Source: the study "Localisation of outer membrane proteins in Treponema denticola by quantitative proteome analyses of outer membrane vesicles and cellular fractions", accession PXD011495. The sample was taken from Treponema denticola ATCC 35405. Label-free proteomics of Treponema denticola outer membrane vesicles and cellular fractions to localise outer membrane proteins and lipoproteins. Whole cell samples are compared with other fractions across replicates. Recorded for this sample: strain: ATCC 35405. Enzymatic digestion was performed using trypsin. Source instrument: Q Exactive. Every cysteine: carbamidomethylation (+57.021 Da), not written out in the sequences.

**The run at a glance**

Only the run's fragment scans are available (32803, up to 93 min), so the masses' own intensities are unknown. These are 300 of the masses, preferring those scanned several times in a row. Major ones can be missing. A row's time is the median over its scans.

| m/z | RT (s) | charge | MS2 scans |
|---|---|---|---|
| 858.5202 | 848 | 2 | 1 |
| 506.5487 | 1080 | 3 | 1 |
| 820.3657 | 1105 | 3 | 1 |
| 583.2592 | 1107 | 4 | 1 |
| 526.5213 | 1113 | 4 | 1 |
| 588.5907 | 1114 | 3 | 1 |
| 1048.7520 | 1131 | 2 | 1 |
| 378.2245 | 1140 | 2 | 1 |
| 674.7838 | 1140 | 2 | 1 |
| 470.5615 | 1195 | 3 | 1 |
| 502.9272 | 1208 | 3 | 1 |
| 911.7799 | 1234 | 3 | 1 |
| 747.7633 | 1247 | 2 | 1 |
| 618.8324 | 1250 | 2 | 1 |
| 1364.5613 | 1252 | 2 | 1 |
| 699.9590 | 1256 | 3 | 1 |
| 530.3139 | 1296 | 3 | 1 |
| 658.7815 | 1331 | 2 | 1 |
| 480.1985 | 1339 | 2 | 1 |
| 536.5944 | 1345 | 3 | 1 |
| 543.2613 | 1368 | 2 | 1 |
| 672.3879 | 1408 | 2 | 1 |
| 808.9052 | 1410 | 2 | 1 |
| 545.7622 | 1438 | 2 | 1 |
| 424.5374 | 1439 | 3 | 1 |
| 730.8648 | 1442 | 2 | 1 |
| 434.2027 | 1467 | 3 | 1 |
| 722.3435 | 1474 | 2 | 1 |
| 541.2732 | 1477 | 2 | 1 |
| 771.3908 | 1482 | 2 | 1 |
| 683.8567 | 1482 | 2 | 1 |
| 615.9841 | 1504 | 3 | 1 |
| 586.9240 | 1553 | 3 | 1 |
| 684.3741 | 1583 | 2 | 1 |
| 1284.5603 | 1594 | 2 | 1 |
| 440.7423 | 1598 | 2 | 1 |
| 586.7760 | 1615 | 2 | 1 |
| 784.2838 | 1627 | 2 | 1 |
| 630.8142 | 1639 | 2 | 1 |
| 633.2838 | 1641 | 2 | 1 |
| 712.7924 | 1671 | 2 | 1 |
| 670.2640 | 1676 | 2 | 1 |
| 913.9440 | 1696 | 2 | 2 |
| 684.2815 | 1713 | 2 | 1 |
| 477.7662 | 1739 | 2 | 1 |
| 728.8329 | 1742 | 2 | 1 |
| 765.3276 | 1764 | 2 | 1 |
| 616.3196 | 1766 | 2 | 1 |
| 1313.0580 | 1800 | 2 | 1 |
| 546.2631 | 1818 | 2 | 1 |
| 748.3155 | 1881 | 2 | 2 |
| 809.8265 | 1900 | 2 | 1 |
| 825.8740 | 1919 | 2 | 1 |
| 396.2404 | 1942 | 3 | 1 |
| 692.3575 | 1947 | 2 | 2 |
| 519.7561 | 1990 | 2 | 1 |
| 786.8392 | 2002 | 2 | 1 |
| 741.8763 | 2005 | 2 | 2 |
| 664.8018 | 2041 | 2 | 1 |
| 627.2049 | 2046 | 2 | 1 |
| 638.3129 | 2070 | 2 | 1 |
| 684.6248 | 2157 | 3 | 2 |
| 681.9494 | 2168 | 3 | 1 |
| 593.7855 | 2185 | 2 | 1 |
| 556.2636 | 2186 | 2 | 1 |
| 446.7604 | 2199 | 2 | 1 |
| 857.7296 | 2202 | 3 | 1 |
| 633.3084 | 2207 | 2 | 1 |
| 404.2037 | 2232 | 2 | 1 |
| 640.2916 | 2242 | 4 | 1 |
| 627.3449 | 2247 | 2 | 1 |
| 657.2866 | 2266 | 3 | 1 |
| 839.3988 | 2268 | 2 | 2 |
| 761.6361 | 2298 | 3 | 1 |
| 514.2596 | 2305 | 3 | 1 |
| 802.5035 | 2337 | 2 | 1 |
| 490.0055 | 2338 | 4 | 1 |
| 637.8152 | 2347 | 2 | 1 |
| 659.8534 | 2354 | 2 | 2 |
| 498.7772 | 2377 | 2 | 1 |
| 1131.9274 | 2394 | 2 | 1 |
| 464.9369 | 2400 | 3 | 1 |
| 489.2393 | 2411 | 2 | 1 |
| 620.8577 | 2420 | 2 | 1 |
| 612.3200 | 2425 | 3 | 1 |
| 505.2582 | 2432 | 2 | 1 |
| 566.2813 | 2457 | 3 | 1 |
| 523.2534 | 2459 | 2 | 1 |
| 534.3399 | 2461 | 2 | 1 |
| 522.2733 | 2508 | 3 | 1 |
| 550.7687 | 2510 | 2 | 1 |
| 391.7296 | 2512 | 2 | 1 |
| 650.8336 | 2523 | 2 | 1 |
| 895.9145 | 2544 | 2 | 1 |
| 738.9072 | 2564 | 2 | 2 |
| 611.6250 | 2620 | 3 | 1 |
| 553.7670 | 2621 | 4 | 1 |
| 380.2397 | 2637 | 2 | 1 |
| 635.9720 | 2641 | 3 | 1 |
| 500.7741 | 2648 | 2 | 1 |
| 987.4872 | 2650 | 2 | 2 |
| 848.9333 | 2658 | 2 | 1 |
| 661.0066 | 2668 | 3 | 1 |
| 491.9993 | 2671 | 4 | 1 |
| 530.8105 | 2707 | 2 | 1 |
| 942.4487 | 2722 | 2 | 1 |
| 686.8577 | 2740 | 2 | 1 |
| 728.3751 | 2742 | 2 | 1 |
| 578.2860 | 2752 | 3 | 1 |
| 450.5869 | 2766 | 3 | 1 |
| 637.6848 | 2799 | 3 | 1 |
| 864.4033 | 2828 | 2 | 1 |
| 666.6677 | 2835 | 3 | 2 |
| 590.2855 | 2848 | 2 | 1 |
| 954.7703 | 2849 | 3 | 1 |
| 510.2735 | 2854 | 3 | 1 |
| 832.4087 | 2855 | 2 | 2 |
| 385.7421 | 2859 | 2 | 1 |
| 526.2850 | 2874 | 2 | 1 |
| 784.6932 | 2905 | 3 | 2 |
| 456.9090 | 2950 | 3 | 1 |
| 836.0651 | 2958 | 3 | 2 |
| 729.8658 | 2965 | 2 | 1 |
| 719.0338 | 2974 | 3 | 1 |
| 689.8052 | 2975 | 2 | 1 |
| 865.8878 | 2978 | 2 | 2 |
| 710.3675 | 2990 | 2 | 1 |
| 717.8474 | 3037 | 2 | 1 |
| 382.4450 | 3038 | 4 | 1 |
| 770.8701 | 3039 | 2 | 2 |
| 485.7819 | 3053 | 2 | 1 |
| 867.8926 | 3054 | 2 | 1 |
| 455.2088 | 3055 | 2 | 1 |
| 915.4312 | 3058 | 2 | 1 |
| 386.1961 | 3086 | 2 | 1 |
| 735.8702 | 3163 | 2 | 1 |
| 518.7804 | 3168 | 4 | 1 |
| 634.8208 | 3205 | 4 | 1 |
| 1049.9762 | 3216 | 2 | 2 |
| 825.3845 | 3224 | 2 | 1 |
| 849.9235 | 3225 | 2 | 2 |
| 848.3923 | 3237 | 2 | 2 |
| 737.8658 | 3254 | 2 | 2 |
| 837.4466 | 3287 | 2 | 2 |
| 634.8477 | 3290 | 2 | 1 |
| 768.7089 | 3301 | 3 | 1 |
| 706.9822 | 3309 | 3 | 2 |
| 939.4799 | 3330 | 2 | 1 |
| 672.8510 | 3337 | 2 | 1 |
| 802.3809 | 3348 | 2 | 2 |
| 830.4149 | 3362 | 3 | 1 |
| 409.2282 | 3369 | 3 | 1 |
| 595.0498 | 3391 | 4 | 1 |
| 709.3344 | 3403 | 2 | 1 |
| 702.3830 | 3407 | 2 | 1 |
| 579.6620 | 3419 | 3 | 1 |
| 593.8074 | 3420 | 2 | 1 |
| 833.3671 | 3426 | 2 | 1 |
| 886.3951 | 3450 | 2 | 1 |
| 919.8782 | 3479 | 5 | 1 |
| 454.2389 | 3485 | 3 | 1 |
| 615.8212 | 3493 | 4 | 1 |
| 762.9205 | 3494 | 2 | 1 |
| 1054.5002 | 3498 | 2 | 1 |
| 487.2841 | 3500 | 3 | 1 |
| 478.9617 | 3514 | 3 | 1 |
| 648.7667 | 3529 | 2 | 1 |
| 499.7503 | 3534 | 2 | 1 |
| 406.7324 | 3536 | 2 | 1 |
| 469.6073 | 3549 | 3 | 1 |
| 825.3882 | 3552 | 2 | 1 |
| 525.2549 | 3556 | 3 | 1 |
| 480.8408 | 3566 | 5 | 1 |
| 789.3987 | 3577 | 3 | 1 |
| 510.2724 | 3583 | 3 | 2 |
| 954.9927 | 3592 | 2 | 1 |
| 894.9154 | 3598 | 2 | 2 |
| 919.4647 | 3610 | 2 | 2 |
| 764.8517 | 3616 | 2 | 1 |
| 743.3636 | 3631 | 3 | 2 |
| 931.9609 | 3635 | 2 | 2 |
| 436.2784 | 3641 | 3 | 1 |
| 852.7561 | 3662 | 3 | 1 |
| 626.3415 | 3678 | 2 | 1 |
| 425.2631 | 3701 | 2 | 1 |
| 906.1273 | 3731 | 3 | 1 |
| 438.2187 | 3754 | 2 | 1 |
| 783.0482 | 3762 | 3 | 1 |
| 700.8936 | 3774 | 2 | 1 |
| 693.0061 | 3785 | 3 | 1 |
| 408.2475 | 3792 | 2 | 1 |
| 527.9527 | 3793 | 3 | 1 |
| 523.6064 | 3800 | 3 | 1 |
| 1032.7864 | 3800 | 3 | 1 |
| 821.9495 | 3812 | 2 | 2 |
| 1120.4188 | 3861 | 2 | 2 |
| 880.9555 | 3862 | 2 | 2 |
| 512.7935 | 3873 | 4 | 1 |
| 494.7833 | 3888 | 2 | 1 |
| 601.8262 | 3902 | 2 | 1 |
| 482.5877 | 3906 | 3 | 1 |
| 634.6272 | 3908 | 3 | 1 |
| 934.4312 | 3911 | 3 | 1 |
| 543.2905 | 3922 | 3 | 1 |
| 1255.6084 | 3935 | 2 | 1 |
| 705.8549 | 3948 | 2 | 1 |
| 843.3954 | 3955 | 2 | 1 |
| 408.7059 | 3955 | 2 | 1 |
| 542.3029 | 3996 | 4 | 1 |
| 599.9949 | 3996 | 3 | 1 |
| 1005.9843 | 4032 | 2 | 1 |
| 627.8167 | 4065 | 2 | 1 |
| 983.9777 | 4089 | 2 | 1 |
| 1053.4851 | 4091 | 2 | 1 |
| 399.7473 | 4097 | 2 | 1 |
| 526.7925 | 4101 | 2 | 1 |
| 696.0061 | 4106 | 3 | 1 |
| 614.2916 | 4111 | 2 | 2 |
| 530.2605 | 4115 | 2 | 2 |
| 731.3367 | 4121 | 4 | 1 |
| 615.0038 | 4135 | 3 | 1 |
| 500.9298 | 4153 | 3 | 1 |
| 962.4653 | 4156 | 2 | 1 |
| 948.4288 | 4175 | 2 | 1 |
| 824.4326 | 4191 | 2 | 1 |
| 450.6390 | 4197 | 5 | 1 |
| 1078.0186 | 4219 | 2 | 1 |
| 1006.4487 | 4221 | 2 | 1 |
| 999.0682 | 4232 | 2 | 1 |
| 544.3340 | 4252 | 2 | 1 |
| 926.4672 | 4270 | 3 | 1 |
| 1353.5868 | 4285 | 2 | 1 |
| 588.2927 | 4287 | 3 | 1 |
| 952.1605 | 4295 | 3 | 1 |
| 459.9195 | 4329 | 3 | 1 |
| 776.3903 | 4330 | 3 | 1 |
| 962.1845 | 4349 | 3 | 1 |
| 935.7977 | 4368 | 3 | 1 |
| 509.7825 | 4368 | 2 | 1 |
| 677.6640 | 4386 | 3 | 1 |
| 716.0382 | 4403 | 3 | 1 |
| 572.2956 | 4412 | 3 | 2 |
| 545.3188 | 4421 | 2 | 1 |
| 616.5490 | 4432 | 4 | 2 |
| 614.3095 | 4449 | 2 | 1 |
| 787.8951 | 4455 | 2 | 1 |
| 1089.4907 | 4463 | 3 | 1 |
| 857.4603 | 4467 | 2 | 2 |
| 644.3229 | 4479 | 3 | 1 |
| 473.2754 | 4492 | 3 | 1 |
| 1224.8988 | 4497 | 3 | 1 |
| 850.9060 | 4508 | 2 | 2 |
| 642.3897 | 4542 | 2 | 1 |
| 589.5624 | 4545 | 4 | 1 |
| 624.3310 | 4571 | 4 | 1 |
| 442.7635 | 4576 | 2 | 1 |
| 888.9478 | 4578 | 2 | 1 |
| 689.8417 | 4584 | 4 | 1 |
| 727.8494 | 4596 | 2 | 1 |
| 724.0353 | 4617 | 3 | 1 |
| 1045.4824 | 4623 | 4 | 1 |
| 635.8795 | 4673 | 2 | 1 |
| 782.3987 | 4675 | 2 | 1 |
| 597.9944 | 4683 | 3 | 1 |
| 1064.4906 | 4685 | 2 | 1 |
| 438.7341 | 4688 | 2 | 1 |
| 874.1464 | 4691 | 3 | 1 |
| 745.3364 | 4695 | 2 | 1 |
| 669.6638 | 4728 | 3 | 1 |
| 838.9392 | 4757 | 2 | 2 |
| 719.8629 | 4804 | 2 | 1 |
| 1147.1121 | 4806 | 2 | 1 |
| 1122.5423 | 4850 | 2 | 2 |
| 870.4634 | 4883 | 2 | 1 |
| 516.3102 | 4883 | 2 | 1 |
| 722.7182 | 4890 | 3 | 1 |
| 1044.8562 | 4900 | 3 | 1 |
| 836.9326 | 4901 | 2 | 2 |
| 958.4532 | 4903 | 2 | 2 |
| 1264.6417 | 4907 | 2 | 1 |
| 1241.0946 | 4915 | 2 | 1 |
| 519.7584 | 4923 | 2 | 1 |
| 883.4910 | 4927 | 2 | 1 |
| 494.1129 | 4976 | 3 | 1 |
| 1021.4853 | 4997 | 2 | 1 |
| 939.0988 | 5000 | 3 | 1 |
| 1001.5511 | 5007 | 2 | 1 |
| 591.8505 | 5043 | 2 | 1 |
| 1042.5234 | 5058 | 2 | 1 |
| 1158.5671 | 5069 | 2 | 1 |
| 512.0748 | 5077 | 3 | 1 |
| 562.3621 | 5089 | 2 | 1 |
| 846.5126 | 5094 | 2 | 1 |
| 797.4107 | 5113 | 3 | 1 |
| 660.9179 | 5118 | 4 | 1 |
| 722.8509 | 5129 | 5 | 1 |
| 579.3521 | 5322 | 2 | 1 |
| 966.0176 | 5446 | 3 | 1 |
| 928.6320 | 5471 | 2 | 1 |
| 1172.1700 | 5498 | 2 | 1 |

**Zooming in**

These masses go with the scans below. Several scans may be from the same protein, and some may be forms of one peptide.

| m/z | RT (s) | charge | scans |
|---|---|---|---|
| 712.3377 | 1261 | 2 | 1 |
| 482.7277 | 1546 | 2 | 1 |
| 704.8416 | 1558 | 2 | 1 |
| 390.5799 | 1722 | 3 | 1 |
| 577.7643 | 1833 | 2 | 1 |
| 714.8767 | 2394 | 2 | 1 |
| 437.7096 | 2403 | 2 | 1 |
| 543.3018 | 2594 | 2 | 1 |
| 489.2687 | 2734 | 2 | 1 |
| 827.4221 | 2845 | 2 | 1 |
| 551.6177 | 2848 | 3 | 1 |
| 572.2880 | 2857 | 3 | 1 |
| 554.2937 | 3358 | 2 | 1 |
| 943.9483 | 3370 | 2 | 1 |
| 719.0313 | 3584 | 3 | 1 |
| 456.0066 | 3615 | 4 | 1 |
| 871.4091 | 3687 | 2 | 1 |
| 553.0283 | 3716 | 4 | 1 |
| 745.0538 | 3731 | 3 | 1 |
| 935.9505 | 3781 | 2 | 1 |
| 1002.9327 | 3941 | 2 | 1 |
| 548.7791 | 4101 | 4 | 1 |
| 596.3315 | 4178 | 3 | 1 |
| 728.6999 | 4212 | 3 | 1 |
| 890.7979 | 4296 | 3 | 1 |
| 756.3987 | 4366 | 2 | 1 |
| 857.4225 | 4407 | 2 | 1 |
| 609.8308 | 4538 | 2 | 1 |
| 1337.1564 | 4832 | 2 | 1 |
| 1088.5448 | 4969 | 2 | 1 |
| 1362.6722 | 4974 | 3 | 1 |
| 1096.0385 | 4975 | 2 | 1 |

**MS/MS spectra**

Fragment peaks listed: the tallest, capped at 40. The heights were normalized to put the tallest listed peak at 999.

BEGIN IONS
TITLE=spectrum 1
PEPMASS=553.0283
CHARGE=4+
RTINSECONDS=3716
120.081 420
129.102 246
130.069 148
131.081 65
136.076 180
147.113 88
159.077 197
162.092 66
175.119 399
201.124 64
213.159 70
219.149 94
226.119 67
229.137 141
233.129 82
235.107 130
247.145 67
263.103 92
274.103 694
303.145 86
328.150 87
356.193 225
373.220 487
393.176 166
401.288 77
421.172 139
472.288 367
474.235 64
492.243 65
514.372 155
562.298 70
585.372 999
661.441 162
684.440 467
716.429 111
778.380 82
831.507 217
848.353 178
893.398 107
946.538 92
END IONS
Putative IDs:
1. YRLETDDM[Oxidation]AQGNHFLLLR at M+1, high, 85%
Explained peaks:
175.119 y1
401.288 y3
514.372 y4
661.441 y5
562.298 b4
778.380 b6
893.398 b7
303.145 b2-NH3
120.081 immonium F
136.076 immonium Y

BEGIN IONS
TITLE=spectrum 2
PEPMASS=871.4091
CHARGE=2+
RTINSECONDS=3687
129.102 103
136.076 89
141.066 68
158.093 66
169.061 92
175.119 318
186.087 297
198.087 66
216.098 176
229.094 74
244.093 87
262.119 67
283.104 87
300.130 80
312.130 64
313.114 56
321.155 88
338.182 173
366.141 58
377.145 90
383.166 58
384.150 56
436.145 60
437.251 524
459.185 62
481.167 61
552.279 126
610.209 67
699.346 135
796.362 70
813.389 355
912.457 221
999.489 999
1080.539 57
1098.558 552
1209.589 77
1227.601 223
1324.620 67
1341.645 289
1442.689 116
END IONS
Putative IDs:
1. ANNTNEVSVNFDVYR, very high, 99%
Explained peaks:
175.119 y1
338.182 y2
437.251 y3
552.279 y4
699.346 y5
813.389 y6
912.457 y7
999.489 y8
1098.558 y9
1227.601 y10
1341.645 y11
1442.689 y12
186.087 b2
300.130 b3
321.155 y2-NH3
796.362 y6-NH3
1080.539 y9-H2O
1209.589 y10-H2O
1324.620 y11-NH3
169.061 b2-NH3
283.104 b3-NH3
383.166 b4-H2O
384.150 b4-NH3
158.093 a2
198.087 NT-H2O internal
216.098 NT internal
229.094 NN internal
244.093 NE internal
262.119 NF internal
377.145 NFD internal
459.185 NTNE internal
136.076 immonium Y

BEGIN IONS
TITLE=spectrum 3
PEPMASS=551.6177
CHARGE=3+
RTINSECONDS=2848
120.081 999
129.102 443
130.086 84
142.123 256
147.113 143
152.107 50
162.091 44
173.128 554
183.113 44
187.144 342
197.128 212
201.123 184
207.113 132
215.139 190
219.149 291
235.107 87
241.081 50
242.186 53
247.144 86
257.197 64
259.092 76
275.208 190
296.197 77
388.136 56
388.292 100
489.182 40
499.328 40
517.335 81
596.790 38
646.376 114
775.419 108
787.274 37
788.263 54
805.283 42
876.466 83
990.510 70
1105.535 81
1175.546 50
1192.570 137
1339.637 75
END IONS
Putative IDs:
1. ITVFSDNTEEEIKK, very high, 99%
Explained peaks:
147.113 y1
275.208 y2
388.292 y3
517.335 y4
646.376 y5
775.419 y6
876.466 y7
990.510 y8
1105.535 y9
1192.570 y10
596.790 y10²⁺
1339.637 y11
215.139 b2
129.102 y1-H2O
130.086 y1-NH3
257.197 y2-H2O
499.328 y4-H2O
1175.546 y10-NH3
197.128 b2-H2O
296.197 b3-H2O
187.144 a2
173.128 TV-CO internal
183.113 TV-H2O internal
201.123 TV internal
207.113 FS-CO internal
219.149 VF-CO internal
235.107 FS internal
241.081 EE-H2O internal
242.186 IK internal
247.144 VF internal
259.092 EE internal
388.136 EEE internal
489.182 TEEE internal
120.081 immonium F

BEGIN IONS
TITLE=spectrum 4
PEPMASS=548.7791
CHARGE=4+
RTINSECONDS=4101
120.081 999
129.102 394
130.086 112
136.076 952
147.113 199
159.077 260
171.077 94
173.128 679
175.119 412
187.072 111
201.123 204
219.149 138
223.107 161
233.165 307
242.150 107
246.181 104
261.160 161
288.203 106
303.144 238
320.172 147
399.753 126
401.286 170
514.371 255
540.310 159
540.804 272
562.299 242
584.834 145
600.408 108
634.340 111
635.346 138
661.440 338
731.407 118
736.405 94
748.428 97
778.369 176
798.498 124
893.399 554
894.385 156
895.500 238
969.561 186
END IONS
Putative IDs:
1. YRLETDDMAQGNHFLLLR, very high, 99%
Explained peaks:
175.119 y1
288.203 y2
401.286 y3
514.371 y4
661.440 y5
798.498 y6
399.753 y6²⁺
969.561 y8
584.834 y10²⁺
320.172 b2
562.299 b4
778.369 b6
893.399 b7
540.804 y9-NH3²⁺
303.144 b2-NH3
233.165 FL-CO internal
261.160 FL internal
120.081 immonium F
136.076 immonium Y

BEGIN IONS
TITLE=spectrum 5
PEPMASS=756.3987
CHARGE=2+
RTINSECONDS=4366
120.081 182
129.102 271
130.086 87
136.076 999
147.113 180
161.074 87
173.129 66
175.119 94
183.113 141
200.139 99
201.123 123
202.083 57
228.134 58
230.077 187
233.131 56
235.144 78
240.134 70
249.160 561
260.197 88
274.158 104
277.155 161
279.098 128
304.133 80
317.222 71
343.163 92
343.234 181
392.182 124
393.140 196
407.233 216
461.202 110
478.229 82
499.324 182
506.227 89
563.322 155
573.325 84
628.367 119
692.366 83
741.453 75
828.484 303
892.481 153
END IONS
Putative IDs:
1. IYDNISLEGVM[Oxidation]LK at M+1, very high, 99%
Explained peaks:
147.113 y1
260.197 y2
407.233 y3
563.322 y5
692.366 y6
892.481 y8
277.155 b2
392.182 b3
506.227 b4
129.102 y1-H2O
130.086 y1-NH3
343.234 y3-CH4SO
499.324 y5-CH4SO
628.367 y6-CH4SO
741.453 y7-CH4SO
828.484 y8-CH4SO
249.160 a2
478.229 a4
173.129 IS-CO internal
183.113 IS-H2O internal
200.139 NI-CO internal
201.123 IS internal
202.083 DN-CO internal
228.134 NI internal
230.077 DN internal
279.098 YD internal
304.133 GVM[Oxidation] internal
343.163 DNI internal
393.140 YDN internal
136.076 immonium Y

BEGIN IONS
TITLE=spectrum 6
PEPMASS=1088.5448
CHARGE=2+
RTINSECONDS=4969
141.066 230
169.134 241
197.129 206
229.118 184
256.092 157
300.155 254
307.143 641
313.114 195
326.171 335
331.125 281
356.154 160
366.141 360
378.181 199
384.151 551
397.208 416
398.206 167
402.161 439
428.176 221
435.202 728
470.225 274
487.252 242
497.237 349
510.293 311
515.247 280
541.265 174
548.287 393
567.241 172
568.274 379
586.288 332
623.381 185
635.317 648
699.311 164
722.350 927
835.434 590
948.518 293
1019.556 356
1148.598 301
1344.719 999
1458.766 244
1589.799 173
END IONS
Putative IDs:
1. AGGTDLAMNPVEALLSSLGACK at M+1, very high, 99%
Explained peaks:
307.143 y2
378.181 y3
435.202 y4
548.287 y5
635.317 y6
722.350 y7
835.434 y8
948.518 y9
1019.556 y10
1148.598 y11
1344.719 y13
1458.766 y14
1589.799 y15
402.161 b5
515.247 b6
586.288 b7
384.151 b5-H2O
497.237 b6-H2O
568.274 b7-H2O
699.311 b8-H2O
487.252 a6
169.134 PV-CO internal
197.129 PV internal
229.118 DL internal
300.155 DLA internal
326.171 PVE internal
331.125 GGTD internal
397.208 PVEA internal
510.293 PVEAL internal
623.381 PVEALL internal

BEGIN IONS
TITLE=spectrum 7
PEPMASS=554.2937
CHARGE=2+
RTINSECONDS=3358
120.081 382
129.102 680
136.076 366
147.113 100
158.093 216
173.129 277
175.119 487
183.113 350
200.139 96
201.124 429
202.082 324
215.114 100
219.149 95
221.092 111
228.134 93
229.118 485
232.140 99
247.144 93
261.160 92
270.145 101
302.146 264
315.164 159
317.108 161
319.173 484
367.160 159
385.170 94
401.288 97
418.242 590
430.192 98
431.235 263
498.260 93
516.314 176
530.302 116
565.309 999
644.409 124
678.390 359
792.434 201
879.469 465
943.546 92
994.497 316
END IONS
Putative IDs:
1. LDSNLFVSGR, very high, 99%
Explained peaks:
175.119 y1
232.140 y2
319.173 y3
418.242 y4
565.309 y5
678.390 y6
792.434 y7
879.469 y8
994.497 y9
229.118 b2
430.192 b4
158.093 y1-NH3
215.114 y2-NH3
302.146 y3-NH3
431.235 y8-H2O²⁺
201.124 a2
200.139 NL-CO internal
202.082 SN internal
219.149 FV-CO internal
228.134 NL internal
247.144 FV internal
261.160 LF internal
315.164 SNL internal
317.108 DSN internal
120.081 immonium F

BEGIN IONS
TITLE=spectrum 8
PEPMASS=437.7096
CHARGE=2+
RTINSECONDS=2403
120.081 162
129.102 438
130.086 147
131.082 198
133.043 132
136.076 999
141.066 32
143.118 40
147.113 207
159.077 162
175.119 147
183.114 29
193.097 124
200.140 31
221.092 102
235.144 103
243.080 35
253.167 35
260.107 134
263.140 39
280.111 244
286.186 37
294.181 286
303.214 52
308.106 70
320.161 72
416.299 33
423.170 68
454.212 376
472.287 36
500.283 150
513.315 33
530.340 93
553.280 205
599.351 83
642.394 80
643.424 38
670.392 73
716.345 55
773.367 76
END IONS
Putative IDs:
1. TGYVCFK, very high, 99%
Explained peaks:
147.113 y1
294.181 y2
454.212 y3
553.280 y4
716.345 y5
773.367 y6
159.077 b2
129.102 y1-H2O
130.086 y1-NH3
141.066 b2-H2O
131.082 a2
193.097 GY-CO internal
221.092 GY internal
235.144 YV-CO internal
260.107 VC internal
263.140 YV internal
280.111 CF-CO internal
308.106 CF internal
320.161 GYV internal
423.170 YVC internal
120.081 immonium F
133.043 immonium C(cam)
136.076 immonium Y

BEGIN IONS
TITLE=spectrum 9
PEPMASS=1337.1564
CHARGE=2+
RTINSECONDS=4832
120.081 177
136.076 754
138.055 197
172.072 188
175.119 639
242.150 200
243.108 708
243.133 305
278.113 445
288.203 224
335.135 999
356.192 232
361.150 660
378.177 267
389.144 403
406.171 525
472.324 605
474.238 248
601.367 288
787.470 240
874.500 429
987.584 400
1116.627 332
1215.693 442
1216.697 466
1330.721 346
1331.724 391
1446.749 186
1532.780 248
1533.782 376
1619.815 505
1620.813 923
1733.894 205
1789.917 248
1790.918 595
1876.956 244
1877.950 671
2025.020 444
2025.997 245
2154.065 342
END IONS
Putative IDs:
1. YNGAIEFSGLSSDDVELSSVEALLR at M+2, very high, 99%
Explained peaks:
175.119 y1
288.203 y2
472.324 y4
601.367 y5
787.470 y7
874.500 y8
987.584 y9
1116.627 y10
1215.693 y11
1330.721 y12
1532.780 y14
1619.815 y15
1789.917 y17
1876.956 y18
278.113 b2
335.135 b3
406.171 b4
389.144 b4-NH3
378.177 a4
172.072 NG internal
242.150 GAI internal
243.108 NGA internal
243.133 IE internal
356.192 NGAI internal
120.081 immonium F
136.076 immonium Y
1216.697 y11 M+1
1331.724 y12 M+1
1533.782 y14 M+1
1620.813 y15 M+1
1790.918 y17 M+1
1877.950 y18 M+1

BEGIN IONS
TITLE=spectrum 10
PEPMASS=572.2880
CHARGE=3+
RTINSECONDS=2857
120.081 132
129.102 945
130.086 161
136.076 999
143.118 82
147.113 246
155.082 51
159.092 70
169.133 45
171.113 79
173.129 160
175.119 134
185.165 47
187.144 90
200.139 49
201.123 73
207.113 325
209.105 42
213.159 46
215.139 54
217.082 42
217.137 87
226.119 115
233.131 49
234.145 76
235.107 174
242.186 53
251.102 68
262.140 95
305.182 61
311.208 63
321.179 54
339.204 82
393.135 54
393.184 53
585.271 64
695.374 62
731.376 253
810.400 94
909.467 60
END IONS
Putative IDs:
1. SGYTVSEEEKALVSSK at M+1, low, 60%
Explained peaks:
147.113 y1
234.145 y2
321.179 y3
129.102 y1-H2O
130.086 y1-NH3
136.076 immonium Y

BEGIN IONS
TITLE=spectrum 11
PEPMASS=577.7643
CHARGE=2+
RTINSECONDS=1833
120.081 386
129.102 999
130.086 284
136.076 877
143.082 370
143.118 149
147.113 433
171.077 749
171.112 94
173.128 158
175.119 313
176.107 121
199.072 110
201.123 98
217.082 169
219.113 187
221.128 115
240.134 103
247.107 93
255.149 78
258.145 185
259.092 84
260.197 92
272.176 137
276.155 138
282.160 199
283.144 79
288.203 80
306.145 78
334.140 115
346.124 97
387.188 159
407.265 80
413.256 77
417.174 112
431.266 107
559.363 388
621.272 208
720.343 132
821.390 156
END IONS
Putative IDs:
1. [Delta:H(2)C(2)]-SGYTVSEEEK, high, 85%
Explained peaks:
147.113 y1
276.155 y2
621.272 y5
720.343 y6
821.390 y7
171.077 b2
334.140 b3
129.102 y1-H2O
130.086 y1-NH3
258.145 y2-H2O
387.188 y3-H2O
417.174 b4-H2O
143.082 a2
306.145 a3
173.128 TV-CO internal
199.072 SE-H2O internal
201.123 TV internal
217.082 SE internal
259.092 EE internal
346.124 SEE internal
136.076 immonium Y

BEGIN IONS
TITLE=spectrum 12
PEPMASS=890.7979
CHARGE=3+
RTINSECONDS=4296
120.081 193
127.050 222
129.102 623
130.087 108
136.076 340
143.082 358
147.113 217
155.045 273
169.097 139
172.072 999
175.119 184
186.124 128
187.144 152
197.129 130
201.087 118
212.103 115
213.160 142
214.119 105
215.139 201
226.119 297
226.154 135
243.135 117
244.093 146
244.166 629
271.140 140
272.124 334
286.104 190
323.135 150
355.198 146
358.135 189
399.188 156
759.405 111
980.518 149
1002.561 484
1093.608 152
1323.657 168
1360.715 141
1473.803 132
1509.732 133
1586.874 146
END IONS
Putative IDs:
1. GNVN[Deamidated]ENNQIVLLDDKPLTGVYQPK at M+1, very low, 30%
2. GNVNENN[Deamidated]QIVLLDDKPLTGVYQPK at M+1, very low, 25%
3. GNVNEN[Deamidated]NQIVLLDDKPLTGVYQPK at M+1, very low, 25%
4. GNVNENNQ[Deamidated]IVLLDDKPLTGVYQPK at M+1, very low, 5%
Explained peaks (top candidate):
147.113 y1
244.166 y2
1002.561 y9
1360.715 y12
1473.803 y13
1586.874 y14
172.072 b2
271.140 b3
129.102 y1-H2O
130.087 y1-NH3
226.154 y2-H2O
355.198 y3-NH3
155.045 b2-NH3
186.124 NV-CO internal
187.144 LT-CO internal
197.129 LT-H2O internal
213.160 IV internal
214.119 NV internal
215.139 LT internal
226.119 QP internal
244.093 EN internal
358.135 ENN internal
136.076 immonium Y

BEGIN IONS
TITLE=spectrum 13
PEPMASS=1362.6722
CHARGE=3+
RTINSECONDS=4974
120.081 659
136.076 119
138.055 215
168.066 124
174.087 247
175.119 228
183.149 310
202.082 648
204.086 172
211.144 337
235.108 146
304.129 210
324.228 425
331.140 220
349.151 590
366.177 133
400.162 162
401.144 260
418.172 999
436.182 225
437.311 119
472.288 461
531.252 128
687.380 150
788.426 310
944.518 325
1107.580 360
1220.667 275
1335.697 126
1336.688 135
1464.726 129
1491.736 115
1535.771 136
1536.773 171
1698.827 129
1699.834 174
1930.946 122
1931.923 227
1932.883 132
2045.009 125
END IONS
Putative IDs:
1. NSFSIPILLSELTDNEHEITMYAEDIYGVTSQPVTR at M+3, high, 85%
Explained peaks:
175.119 y1
472.288 y4
687.380 y6
788.426 y7
944.518 y9
1107.580 y10
1220.667 y11
1335.697 y12
1464.726 y13
1535.771 y14
1698.827 y15
202.082 b2
349.151 b3
436.182 b4
331.140 b3-H2O
418.172 b4-H2O
531.252 b5-H2O
174.087 a2
183.149 IP-CO internal
211.144 IP internal
235.108 SF internal
324.228 IPI internal
437.311 IPIL internal
120.081 immonium F
136.076 immonium Y
1536.773 y14 M+1
1699.834 y15 M+1

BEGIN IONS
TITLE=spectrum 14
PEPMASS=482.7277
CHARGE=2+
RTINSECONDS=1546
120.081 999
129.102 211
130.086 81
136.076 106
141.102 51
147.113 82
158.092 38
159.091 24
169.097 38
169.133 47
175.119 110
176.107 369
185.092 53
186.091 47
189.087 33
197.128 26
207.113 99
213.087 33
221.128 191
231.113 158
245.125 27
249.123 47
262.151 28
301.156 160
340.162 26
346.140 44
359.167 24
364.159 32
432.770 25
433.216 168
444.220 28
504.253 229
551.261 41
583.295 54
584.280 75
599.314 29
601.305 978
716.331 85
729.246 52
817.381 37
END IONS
Putative IDs:
1. FTDPAGNSR, very high, 99%
Explained peaks:
175.119 y1
262.151 y2
433.216 y4
504.253 y5
601.305 y6
301.156 y6²⁺
716.331 y7
817.381 y8
249.123 b2
158.092 y1-NH3
245.125 y2-NH3
359.167 y3-NH3
583.295 y6-H2O
584.280 y6-NH3
231.113 b2-H2O
346.140 b3-H2O
221.128 a2
141.102 PA-CO internal
169.097 PA internal
185.092 DP-CO internal
213.087 DP internal
340.162 PAGN internal
120.081 immonium F

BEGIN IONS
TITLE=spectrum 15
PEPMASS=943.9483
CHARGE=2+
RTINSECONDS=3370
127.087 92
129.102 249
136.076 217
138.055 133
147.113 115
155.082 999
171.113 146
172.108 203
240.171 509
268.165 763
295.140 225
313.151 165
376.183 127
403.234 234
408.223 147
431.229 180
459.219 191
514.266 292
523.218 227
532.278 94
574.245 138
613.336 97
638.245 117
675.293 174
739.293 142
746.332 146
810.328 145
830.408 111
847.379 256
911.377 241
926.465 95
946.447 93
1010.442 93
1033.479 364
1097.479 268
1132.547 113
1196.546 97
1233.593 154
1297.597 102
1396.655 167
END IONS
Putative IDs:
1. SAPGIYTVSVTATDM[Oxidation]NDK at M+1, very high, 99%
Explained peaks:
147.113 y1
376.183 y3
523.218 y4
638.245 y5
739.293 y6
810.328 y7
911.377 y8
1010.442 y9
1097.479 y10
1196.546 y11
1297.597 y12
313.151 b4
129.102 y1-H2O
459.219 y4-CH4SO
574.245 y5-CH4SO
675.293 y6-CH4SO
746.332 y7-CH4SO
847.379 y8-CH4SO
946.447 y9-CH4SO
1033.479 y10-CH4SO
1132.547 y11-CH4SO
1233.593 y12-CH4SO
1396.655 y13-CH4SO
295.140 b4-H2O
408.223 b5-H2O
268.165 PGI internal
431.229 PGIY internal
532.278 PGIYT internal
136.076 immonium Y

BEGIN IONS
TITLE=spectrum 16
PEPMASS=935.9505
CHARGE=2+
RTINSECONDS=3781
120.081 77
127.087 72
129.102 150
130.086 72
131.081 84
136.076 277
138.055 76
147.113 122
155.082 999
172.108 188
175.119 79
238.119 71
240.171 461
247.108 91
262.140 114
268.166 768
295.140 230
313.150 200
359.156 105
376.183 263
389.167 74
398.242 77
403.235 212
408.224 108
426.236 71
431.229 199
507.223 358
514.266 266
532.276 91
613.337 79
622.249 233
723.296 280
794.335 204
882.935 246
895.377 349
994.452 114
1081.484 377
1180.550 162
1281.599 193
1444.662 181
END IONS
Putative IDs:
1. SAPGIYTVSVTATDMNDK at M+1, very high, 99%
Explained peaks:
147.113 y1
262.140 y2
376.183 y3
507.223 y4
622.249 y5
723.296 y6
794.335 y7
895.377 y8
994.452 y9
1081.484 y10
1180.550 y11
1281.599 y12
1444.662 y13
313.150 b4
426.236 b5
129.102 y1-H2O
130.086 y1-NH3
359.156 y3-NH3
882.935 y17-H2O²⁺
238.119 b3-H2O
295.140 b4-H2O
408.224 b5-H2O
131.081 a2
398.242 a5
127.087 PG-CO internal
155.082 PG internal
268.166 PGI internal
389.167 TATD internal
431.229 PGIY internal
532.276 PGIYT internal
136.076 immonium Y

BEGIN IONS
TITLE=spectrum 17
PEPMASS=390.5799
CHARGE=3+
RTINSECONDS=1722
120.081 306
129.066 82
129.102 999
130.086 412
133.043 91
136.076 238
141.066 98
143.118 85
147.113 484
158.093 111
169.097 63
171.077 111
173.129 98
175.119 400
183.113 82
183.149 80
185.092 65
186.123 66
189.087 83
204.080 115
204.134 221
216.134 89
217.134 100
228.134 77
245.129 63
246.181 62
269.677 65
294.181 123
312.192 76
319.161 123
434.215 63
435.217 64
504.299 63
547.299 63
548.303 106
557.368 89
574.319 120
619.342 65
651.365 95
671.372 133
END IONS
Putative IDs:
1. KGIKGEPLTVK, high, 90%
Explained peaks:
147.113 y1
246.181 y2
557.368 y5
186.123 b2
129.102 y1-H2O
130.086 y1-NH3
169.097 b2-NH3

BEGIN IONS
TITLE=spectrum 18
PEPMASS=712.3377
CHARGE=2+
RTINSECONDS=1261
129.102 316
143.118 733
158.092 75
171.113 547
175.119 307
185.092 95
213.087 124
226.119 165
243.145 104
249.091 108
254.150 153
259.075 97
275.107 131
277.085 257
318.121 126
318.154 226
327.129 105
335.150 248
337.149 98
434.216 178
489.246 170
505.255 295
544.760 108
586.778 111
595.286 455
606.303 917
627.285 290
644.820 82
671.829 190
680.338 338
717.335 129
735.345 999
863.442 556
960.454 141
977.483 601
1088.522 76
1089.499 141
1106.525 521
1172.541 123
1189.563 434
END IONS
Putative IDs:
1. AVM[Oxidation]ENKETAVCR, very high, 99%
Explained peaks:
175.119 y1
335.150 y2
434.216 y3
505.255 y4
606.303 y5
735.345 y6
863.442 y7
977.483 y8
489.246 y8²⁺
1106.525 y9
627.285 y10²⁺
171.113 b2
158.092 y1-NH3
318.121 y2-NH3
717.335 y6-H2O
960.454 y8-NH3
1088.522 y9-H2O
1089.499 y9-NH3
544.760 y9-H2O²⁺
1189.563 y10-CH4SO
595.286 y10-CH4SO²⁺
254.150 b3-CH4SO
143.118 a2
680.338 precursor-CH4SO²⁺
243.145 NK internal
249.091 M[Oxidation]E-CO internal
259.075 M[Oxidation]E-H2O internal
277.085 M[Oxidation]E internal

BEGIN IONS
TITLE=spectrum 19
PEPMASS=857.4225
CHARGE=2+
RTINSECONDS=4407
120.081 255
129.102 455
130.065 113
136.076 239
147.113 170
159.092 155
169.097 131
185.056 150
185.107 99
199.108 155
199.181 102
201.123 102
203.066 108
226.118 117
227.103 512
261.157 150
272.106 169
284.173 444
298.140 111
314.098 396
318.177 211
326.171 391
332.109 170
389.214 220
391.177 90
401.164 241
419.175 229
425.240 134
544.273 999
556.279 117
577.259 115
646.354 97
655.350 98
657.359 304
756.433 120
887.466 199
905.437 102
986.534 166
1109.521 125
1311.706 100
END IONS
Putative IDs:
1. DSEAPEVVMVLPEGGGK, very high, 99%
Explained peaks:
147.113 y1
261.157 y3
318.177 y4
544.273 y6
657.359 y7
756.433 y8
887.466 y9
986.534 y10
1311.706 y13
203.066 b2
332.109 b3
129.102 y1-H2O
185.056 b2-H2O
314.098 b3-H2O
298.140 EAP internal
326.171 PEV internal
425.240 PEVV internal
556.279 PEVVM internal
655.350 PEVVMV internal

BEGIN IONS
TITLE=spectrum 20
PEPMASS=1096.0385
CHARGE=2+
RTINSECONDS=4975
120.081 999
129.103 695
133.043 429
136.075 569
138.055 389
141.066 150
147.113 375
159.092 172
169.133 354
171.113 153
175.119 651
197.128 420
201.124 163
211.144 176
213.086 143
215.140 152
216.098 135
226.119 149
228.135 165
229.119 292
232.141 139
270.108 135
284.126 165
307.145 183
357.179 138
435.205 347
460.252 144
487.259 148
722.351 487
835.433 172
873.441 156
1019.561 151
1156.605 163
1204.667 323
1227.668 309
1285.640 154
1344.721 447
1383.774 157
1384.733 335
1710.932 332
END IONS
Putative IDs:
1. AGGTDLAM[Oxidation]NPVEALLSSLGACK, high, 90%
Explained peaks:
147.113 y1
307.145 y2
435.205 y4
722.351 y7
835.433 y8
1019.561 y10
1344.721 y13
129.103 y1-H2O
133.043 immonium C(cam)

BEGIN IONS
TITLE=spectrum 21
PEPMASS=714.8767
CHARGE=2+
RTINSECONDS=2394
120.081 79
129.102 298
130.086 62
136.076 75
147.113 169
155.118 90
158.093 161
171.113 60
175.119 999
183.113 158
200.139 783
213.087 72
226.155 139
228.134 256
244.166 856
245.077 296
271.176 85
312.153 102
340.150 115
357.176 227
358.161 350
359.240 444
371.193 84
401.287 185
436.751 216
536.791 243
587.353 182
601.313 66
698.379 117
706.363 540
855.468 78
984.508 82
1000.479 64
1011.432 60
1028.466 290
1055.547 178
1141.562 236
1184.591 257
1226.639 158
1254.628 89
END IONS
Putative IDs:
1. NIEAEREGELIR, very high, 99%
Explained peaks:
175.119 y1
401.287 y3
587.353 y5
436.751 y7²⁺
536.791 y9²⁺
601.313 y10²⁺
228.134 b2
357.176 b3
1028.466 b9
1254.628 b11
158.093 y1-NH3
271.176 y2-NH3
698.379 y6-H2O
855.468 y7-NH3
984.508 y8-NH3
1055.547 y9-NH3
1184.591 y10-NH3
340.150 b3-NH3
1011.432 b9-NH3
200.139 a2
1226.639 a11
706.363 precursor-NH3²⁺

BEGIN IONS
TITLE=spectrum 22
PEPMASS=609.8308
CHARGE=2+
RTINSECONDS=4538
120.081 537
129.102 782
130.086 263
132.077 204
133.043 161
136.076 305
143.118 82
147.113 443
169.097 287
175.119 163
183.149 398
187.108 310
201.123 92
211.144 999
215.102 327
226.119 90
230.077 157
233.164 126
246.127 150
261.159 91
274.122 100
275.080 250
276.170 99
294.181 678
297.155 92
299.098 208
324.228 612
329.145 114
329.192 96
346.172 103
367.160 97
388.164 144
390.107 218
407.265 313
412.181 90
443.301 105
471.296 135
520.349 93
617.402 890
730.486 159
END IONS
Putative IDs:
1. VDNCLPLIFK, very high, 99%
Explained peaks:
147.113 y1
294.181 y2
407.265 y3
520.349 y4
617.402 y5
730.486 y6
215.102 b2
329.145 b3
129.102 y1-H2O
130.086 y1-NH3
276.170 y2-H2O
187.108 a2
324.228 LPL internal
388.164 NCL internal
390.107 DNC internal
471.296 PLIF internal
120.081 immonium F
133.043 immonium C(cam)

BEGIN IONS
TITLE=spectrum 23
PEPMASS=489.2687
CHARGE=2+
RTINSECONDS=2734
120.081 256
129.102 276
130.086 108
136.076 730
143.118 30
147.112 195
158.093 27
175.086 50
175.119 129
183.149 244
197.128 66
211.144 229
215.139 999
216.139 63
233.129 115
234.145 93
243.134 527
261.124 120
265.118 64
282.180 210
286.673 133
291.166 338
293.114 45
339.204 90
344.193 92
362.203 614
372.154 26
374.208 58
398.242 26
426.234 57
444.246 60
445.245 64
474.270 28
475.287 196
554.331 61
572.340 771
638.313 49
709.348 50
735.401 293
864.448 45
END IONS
Putative IDs:
1. LEYPLAGSK, very high, 99%
Explained peaks:
147.112 y1
234.145 y2
291.166 y3
362.203 y4
475.287 y5
572.340 y6
286.673 y6²⁺
735.401 y7
864.448 y8
243.134 b2
129.102 y1-H2O
130.086 y1-NH3
344.193 y4-H2O
554.331 y6-H2O
215.139 a2
183.149 PL-CO internal
211.144 PL internal
233.129 YP-CO internal
261.124 YP internal
265.118 EY-CO internal
282.180 PLA internal
293.114 EY internal
339.204 PLAG internal
374.208 YPL internal
426.234 PLAGS internal
445.245 YPLA internal
136.076 immonium Y

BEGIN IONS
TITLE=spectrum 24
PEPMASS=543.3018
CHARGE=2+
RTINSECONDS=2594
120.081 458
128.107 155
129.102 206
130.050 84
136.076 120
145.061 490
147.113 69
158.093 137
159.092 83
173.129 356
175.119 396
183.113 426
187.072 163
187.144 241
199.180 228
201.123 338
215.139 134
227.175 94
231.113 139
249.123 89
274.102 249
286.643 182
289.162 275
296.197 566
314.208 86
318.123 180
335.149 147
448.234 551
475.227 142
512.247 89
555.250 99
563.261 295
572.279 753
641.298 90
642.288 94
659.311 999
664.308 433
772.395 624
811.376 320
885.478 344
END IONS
Putative IDs:
1. VTLISPGEGGR, very high, 99%
Explained peaks:
175.119 y1
289.162 y3
475.227 y5
572.279 y6
286.643 y6²⁺
659.311 y7
772.395 y8
885.478 y9
201.123 b2
314.208 b3
158.093 y1-NH3
555.250 y6-NH3
641.298 y7-H2O
642.288 y7-NH3
183.113 b2-H2O
296.197 b3-H2O
173.129 a2
187.072 GE internal
187.144 TL-CO internal
199.180 LI-CO internal
215.139 TL internal
227.175 LI internal

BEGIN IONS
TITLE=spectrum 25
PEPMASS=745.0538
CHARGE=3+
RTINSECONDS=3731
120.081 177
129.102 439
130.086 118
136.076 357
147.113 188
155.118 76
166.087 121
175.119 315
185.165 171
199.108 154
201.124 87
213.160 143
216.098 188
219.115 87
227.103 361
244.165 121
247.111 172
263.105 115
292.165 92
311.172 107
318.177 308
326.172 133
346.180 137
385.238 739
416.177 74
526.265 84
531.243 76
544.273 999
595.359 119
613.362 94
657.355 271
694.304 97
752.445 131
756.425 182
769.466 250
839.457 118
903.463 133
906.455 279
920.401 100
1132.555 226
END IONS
Against scan 19, the neutral mass is about 519.31 Da heavier. Shared peaks include that scan's y1, y4, y6, y7 and y8.
Putative IDs:
1. VLYKDSEAPEVVM[Oxidation]VLPEGGGK, high, 90%
Explained peaks:
147.113 y1
318.177 y4
544.273 y6
657.355 y7
756.425 y8
903.463 y9
213.160 b2
906.455 b8
1132.555 b10
129.102 y1-H2O
130.086 y1-NH3
526.265 y6-H2O
839.457 y9-CH4SO
185.165 a2
199.108 PE-CO internal
219.115 VM[Oxidation]-CO internal
227.103 PE internal
247.111 VM[Oxidation] internal
292.165 YK internal
326.172 PEV internal
346.180 VVM[Oxidation] internal
136.076 immonium Y

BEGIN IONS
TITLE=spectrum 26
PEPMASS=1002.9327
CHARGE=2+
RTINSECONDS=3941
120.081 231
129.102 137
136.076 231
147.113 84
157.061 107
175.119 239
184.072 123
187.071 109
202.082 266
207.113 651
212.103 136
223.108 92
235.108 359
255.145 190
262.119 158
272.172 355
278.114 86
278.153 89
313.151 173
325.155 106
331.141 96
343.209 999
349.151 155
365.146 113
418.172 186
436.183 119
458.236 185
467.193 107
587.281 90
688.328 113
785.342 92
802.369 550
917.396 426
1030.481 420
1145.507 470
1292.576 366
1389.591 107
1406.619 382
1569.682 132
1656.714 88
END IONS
Putative IDs:
1. SFNSYNFDIDNTEDAPR, very high, 99%
Explained peaks:
175.119 y1
272.172 y2
343.209 y3
458.236 y4
587.281 y5
688.328 y6
802.369 y7
917.396 y8
1030.481 y9
1145.507 y10
1292.576 y11
1406.619 y12
1569.682 y13
785.342 y13²⁺
1656.714 y14
235.108 b2
349.151 b3
436.183 b4
255.145 y2-NH3
1389.591 y12-NH3
331.141 b3-H2O
418.172 b4-H2O
207.113 a2
184.072 NS-H2O internal
187.071 DA internal
202.082 NS internal
262.119 FN internal
278.114 YN internal
365.146 NSY internal
120.081 immonium F
136.076 immonium Y

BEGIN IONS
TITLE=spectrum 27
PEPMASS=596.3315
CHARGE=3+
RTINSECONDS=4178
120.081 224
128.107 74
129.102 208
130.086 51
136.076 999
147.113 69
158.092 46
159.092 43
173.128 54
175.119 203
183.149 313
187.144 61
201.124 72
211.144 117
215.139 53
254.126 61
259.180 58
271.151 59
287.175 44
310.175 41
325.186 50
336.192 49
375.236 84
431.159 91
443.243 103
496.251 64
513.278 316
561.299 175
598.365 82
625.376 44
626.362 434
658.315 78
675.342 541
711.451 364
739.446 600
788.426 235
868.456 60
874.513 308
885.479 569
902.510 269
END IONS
Putative IDs:
1. NRLELLYPLNGETVR, very high, 99%
Explained peaks:
175.119 y1
375.236 y3
561.299 y5
675.342 y6
788.426 y7
885.479 y8
443.243 y8²⁺
271.151 b2
513.278 b4
626.362 b5
739.446 b6
902.510 b7
158.092 y1-NH3
658.315 y6-NH3
868.456 y8-NH3
254.126 b2-NH3
496.251 b4-NH3
598.365 a5
711.451 a6
874.513 a7
173.128 TV-CO internal
183.149 PL-CO internal
201.124 TV internal
211.144 PL internal
325.186 PLN internal
136.076 immonium Y

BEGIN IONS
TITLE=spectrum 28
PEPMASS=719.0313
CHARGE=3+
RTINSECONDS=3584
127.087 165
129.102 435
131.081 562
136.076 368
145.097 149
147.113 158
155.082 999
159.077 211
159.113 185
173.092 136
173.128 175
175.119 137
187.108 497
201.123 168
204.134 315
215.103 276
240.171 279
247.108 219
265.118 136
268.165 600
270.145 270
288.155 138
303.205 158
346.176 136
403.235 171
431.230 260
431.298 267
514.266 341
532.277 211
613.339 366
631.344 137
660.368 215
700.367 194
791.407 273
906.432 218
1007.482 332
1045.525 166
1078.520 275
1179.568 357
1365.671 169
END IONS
Putative IDs:
1. SAPGIYTVSVTATDMNDKVGK at M+1, very high, 99%
Explained peaks:
147.113 y1
204.134 y2
303.205 y3
431.298 y4
660.368 y6
791.407 y7
906.432 y8
1007.482 y9
1078.520 y10
1179.568 y11
1365.671 y13
159.077 b2
129.102 y1-H2O
187.108 y2-NH3
131.081 a2
127.087 PG-CO internal
145.097 TA-CO internal
155.082 PG internal
173.092 TA internal
173.128 TV-CO internal
201.123 TV internal
247.108 YT-H2O internal
265.118 YT internal
268.165 PGI internal
270.145 TVS-H2O internal
288.155 TVS internal
431.230 PGIY internal
532.277 PGIYT internal
631.344 PGIYTV internal
136.076 immonium Y

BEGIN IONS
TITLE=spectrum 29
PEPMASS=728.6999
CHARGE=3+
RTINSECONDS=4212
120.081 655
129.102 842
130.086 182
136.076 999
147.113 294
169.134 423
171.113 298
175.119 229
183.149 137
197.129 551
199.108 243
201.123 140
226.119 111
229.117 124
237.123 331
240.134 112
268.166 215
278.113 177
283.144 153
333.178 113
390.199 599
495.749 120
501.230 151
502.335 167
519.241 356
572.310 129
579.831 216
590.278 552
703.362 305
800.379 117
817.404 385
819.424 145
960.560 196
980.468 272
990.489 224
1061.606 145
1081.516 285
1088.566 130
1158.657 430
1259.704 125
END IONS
Putative IDs:
1. KVELSFDNGLTYNLAEGGEK, very high, 99%
Explained peaks:
147.113 y1
333.178 y3
390.199 y4
519.241 y5
590.278 y6
703.362 y7
817.404 y8
980.468 y9
1081.516 y10
819.424 b7
990.489 b9
495.749 b9²⁺
129.102 y1-H2O
130.086 y1-NH3
501.230 y5-H2O
800.379 y8-NH3
171.113 GL internal
201.123 LS internal
229.117 VE internal
278.113 YN internal
120.081 immonium F
136.076 immonium Y

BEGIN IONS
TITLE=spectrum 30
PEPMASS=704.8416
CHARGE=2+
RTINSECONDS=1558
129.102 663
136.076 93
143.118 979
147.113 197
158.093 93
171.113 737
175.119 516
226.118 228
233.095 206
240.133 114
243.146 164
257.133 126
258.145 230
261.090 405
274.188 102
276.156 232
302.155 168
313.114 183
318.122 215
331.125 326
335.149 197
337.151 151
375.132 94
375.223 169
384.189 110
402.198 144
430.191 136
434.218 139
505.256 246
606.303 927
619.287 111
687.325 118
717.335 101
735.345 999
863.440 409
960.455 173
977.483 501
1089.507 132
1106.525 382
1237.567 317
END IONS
Putative IDs:
1. AVMENKETAVCR at M+1, very high, 99%
Explained peaks:
175.119 y1
335.149 y2
434.218 y3
505.256 y4
606.303 y5
735.345 y6
863.440 y7
977.483 y8
1106.525 y9
1237.567 y10
619.287 y10²⁺
171.113 b2
302.155 b3
158.093 y1-NH3
318.122 y2-NH3
717.335 y6-H2O
960.455 y8-NH3
1089.507 y9-NH3
143.118 a2
233.095 ME-CO internal
240.133 KE-H2O internal
243.146 NK internal
258.145 KE internal
261.090 ME internal
375.132 MEN internal

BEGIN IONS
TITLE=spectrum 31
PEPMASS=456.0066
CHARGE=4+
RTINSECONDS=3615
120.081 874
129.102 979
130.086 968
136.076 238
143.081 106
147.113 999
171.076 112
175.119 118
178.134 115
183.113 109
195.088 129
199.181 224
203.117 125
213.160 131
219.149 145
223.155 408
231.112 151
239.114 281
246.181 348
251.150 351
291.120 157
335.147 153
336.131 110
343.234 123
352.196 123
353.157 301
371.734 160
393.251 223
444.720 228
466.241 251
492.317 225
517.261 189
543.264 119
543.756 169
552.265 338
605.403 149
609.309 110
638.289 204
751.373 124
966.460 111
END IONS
Putative IDs:
1. INTHIINDGTHIVFVK, high, 90%
Explained peaks:
147.113 y1
246.181 y2
393.251 y3
492.317 y4
605.403 y5
371.734 y6²⁺
466.241 b4
129.102 y1-H2O
130.086 y1-NH3
213.160 IV internal
223.155 HI-CO internal
239.114 TH internal
251.150 HI internal
335.147 NTH-H2O internal
352.196 THI internal
353.157 NTH internal
120.081 immonium F

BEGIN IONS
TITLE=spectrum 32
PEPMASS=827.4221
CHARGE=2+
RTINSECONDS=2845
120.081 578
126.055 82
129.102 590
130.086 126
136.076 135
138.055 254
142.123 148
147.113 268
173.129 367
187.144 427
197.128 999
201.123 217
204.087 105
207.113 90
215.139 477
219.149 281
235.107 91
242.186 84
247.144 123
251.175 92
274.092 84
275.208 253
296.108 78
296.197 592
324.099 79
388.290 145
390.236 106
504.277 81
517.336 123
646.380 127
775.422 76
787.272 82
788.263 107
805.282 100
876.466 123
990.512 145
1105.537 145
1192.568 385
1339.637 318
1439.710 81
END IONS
Putative IDs:
1. ITVFSDNTEEEIKK at M+1, very high, 99%
Explained peaks:
147.113 y1
275.208 y2
388.290 y3
517.336 y4
646.380 y5
775.422 y6
876.466 y7
990.512 y8
1105.537 y9
1192.568 y10
1339.637 y11
215.139 b2
129.102 y1-H2O
130.086 y1-NH3
197.128 b2-H2O
296.197 b3-H2O
187.144 a2
173.129 TV-CO internal
201.123 TV internal
207.113 FS-CO internal
219.149 VF-CO internal
235.107 FS internal
242.186 IK internal
247.144 VF internal
120.081 immonium F

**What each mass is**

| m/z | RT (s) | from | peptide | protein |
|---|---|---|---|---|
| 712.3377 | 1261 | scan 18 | AVM[Oxidation]ENKETAVCR | BNR domain protein (Q73J67) |
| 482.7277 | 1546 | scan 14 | FTDPAGNSR | BNR domain protein (Q73J67) |
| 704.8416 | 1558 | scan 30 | AVMENKETAVCR at M+1 | BNR domain protein (Q73J67) |
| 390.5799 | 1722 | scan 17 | KGIKGEPLTVK | BNR domain protein (Q73J67) |
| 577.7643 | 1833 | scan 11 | [Delta:H(2)C(2)]-SGYTVSEEEK | BNR domain protein (Q73J67) |
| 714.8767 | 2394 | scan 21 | NIEAEREGELIR | BNR domain protein (Q73J67) |
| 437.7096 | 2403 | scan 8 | TGYVCFK | BNR domain protein (Q73J67) |
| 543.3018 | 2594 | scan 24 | VTLISPGEGGR | BNR domain protein (Q73J67) |
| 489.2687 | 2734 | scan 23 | LEYPLAGSK | BNR domain protein (Q73J67) |
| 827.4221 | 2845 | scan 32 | ITVFSDNTEEEIKK at M+1 | OsmC family protein (Q73N85) |
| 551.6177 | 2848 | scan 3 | ITVFSDNTEEEIKK | OsmC family protein (Q73N85) |
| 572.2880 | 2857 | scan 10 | SGYTVSEEEKALVSSK at M+1 (uncertain) | BNR domain protein (Q73J67), if the peptide is right |
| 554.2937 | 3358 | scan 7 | LDSNLFVSGR | BNR domain protein (Q73J67) |
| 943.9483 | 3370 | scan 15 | SAPGIYTVSVTATDM[Oxidation]NDK at M+1 | BNR domain protein (Q73J67) |
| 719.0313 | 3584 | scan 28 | SAPGIYTVSVTATDMNDKVGK at M+1 | BNR domain protein (Q73J67) |
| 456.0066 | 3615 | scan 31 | INTHIINDGTHIVFVK | BNR domain protein (Q73J67) |
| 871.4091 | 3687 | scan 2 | ANNTNEVSVNFDVYR | BNR domain protein (Q73J67) |
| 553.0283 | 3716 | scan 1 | YRLETDDM[Oxidation]AQGNHFLLLR at M+1 | BNR domain protein (Q73J67) |
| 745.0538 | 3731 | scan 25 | VLYKDSEAPEVVM[Oxidation]VLPEGGGK | BNR domain protein (Q73J67) |
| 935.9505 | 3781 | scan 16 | SAPGIYTVSVTATDMNDK at M+1 | BNR domain protein (Q73J67) |
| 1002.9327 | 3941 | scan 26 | SFNSYNFDIDNTEDAPR | BNR domain protein (Q73J67) |
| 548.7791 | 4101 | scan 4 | YRLETDDMAQGNHFLLLR | BNR domain protein (Q73J67) |
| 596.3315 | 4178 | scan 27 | NRLELLYPLNGETVR | BNR domain protein (Q73J67) |
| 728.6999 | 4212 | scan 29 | KVELSFDNGLTYNLAEGGEK | BNR domain protein (Q73J67) |
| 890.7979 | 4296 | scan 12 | GNVN[Deamidated]ENNQIVLLDDKPLTGVYQPK at M+1 (uncertain) | BNR domain protein (Q73J67) |
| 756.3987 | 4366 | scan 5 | IYDNISLEGVM[Oxidation]LK at M+1 | BNR domain protein (Q73J67) |
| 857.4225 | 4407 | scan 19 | DSEAPEVVMVLPEGGGK | BNR domain protein (Q73J67) |
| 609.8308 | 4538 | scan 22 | VDNCLPLIFK | OsmC family protein (Q73N85) |
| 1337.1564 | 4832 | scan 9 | YNGAIEFSGLSSDDVELSSVEALLR at M+2 | BNR domain protein (Q73J67) |
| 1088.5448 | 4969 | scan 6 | AGGTDLAMNPVEALLSSLGACK at M+1 | OsmC family protein (Q73N85) |
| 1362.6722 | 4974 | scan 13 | NSFSIPILLSELTDNEHEITMYAEDIYGVTSQPVTR at M+3 | BNR domain protein (Q73J67) |
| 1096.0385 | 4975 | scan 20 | AGGTDLAM[Oxidation]NPVEALLSSLGACK | OsmC family protein (Q73N85) |

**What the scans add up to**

- Scans 1, 2, 4, 5, 7, 8, 9, 11, 12, 13, 14, 15, 16, 17, 18, 19, 21, 23, 24, 25, 26, 27, 28, 29, 30 and 31: 23 peptides of BNR domain protein (TDE_2709, Q73J67). These scans cover residues 441-451, 525-545, 567-590, 605-616, 736-756, 815-840, 887-922, 962-981, 986-1001, 1027-1058, 1106-1120, 1125-1139, 1174-1180, 1242-1251, 1296-1325 and 1337-1372 of its 1554 residues. Scan 10 may belong here too.
- Scans 3, 6, 20, 22 and 32: 3 peptides of OsmC family protein (TDE_1270, Q73N85). These scans cover residues 33-54, 86-95 and 101-114 of its 144 residues.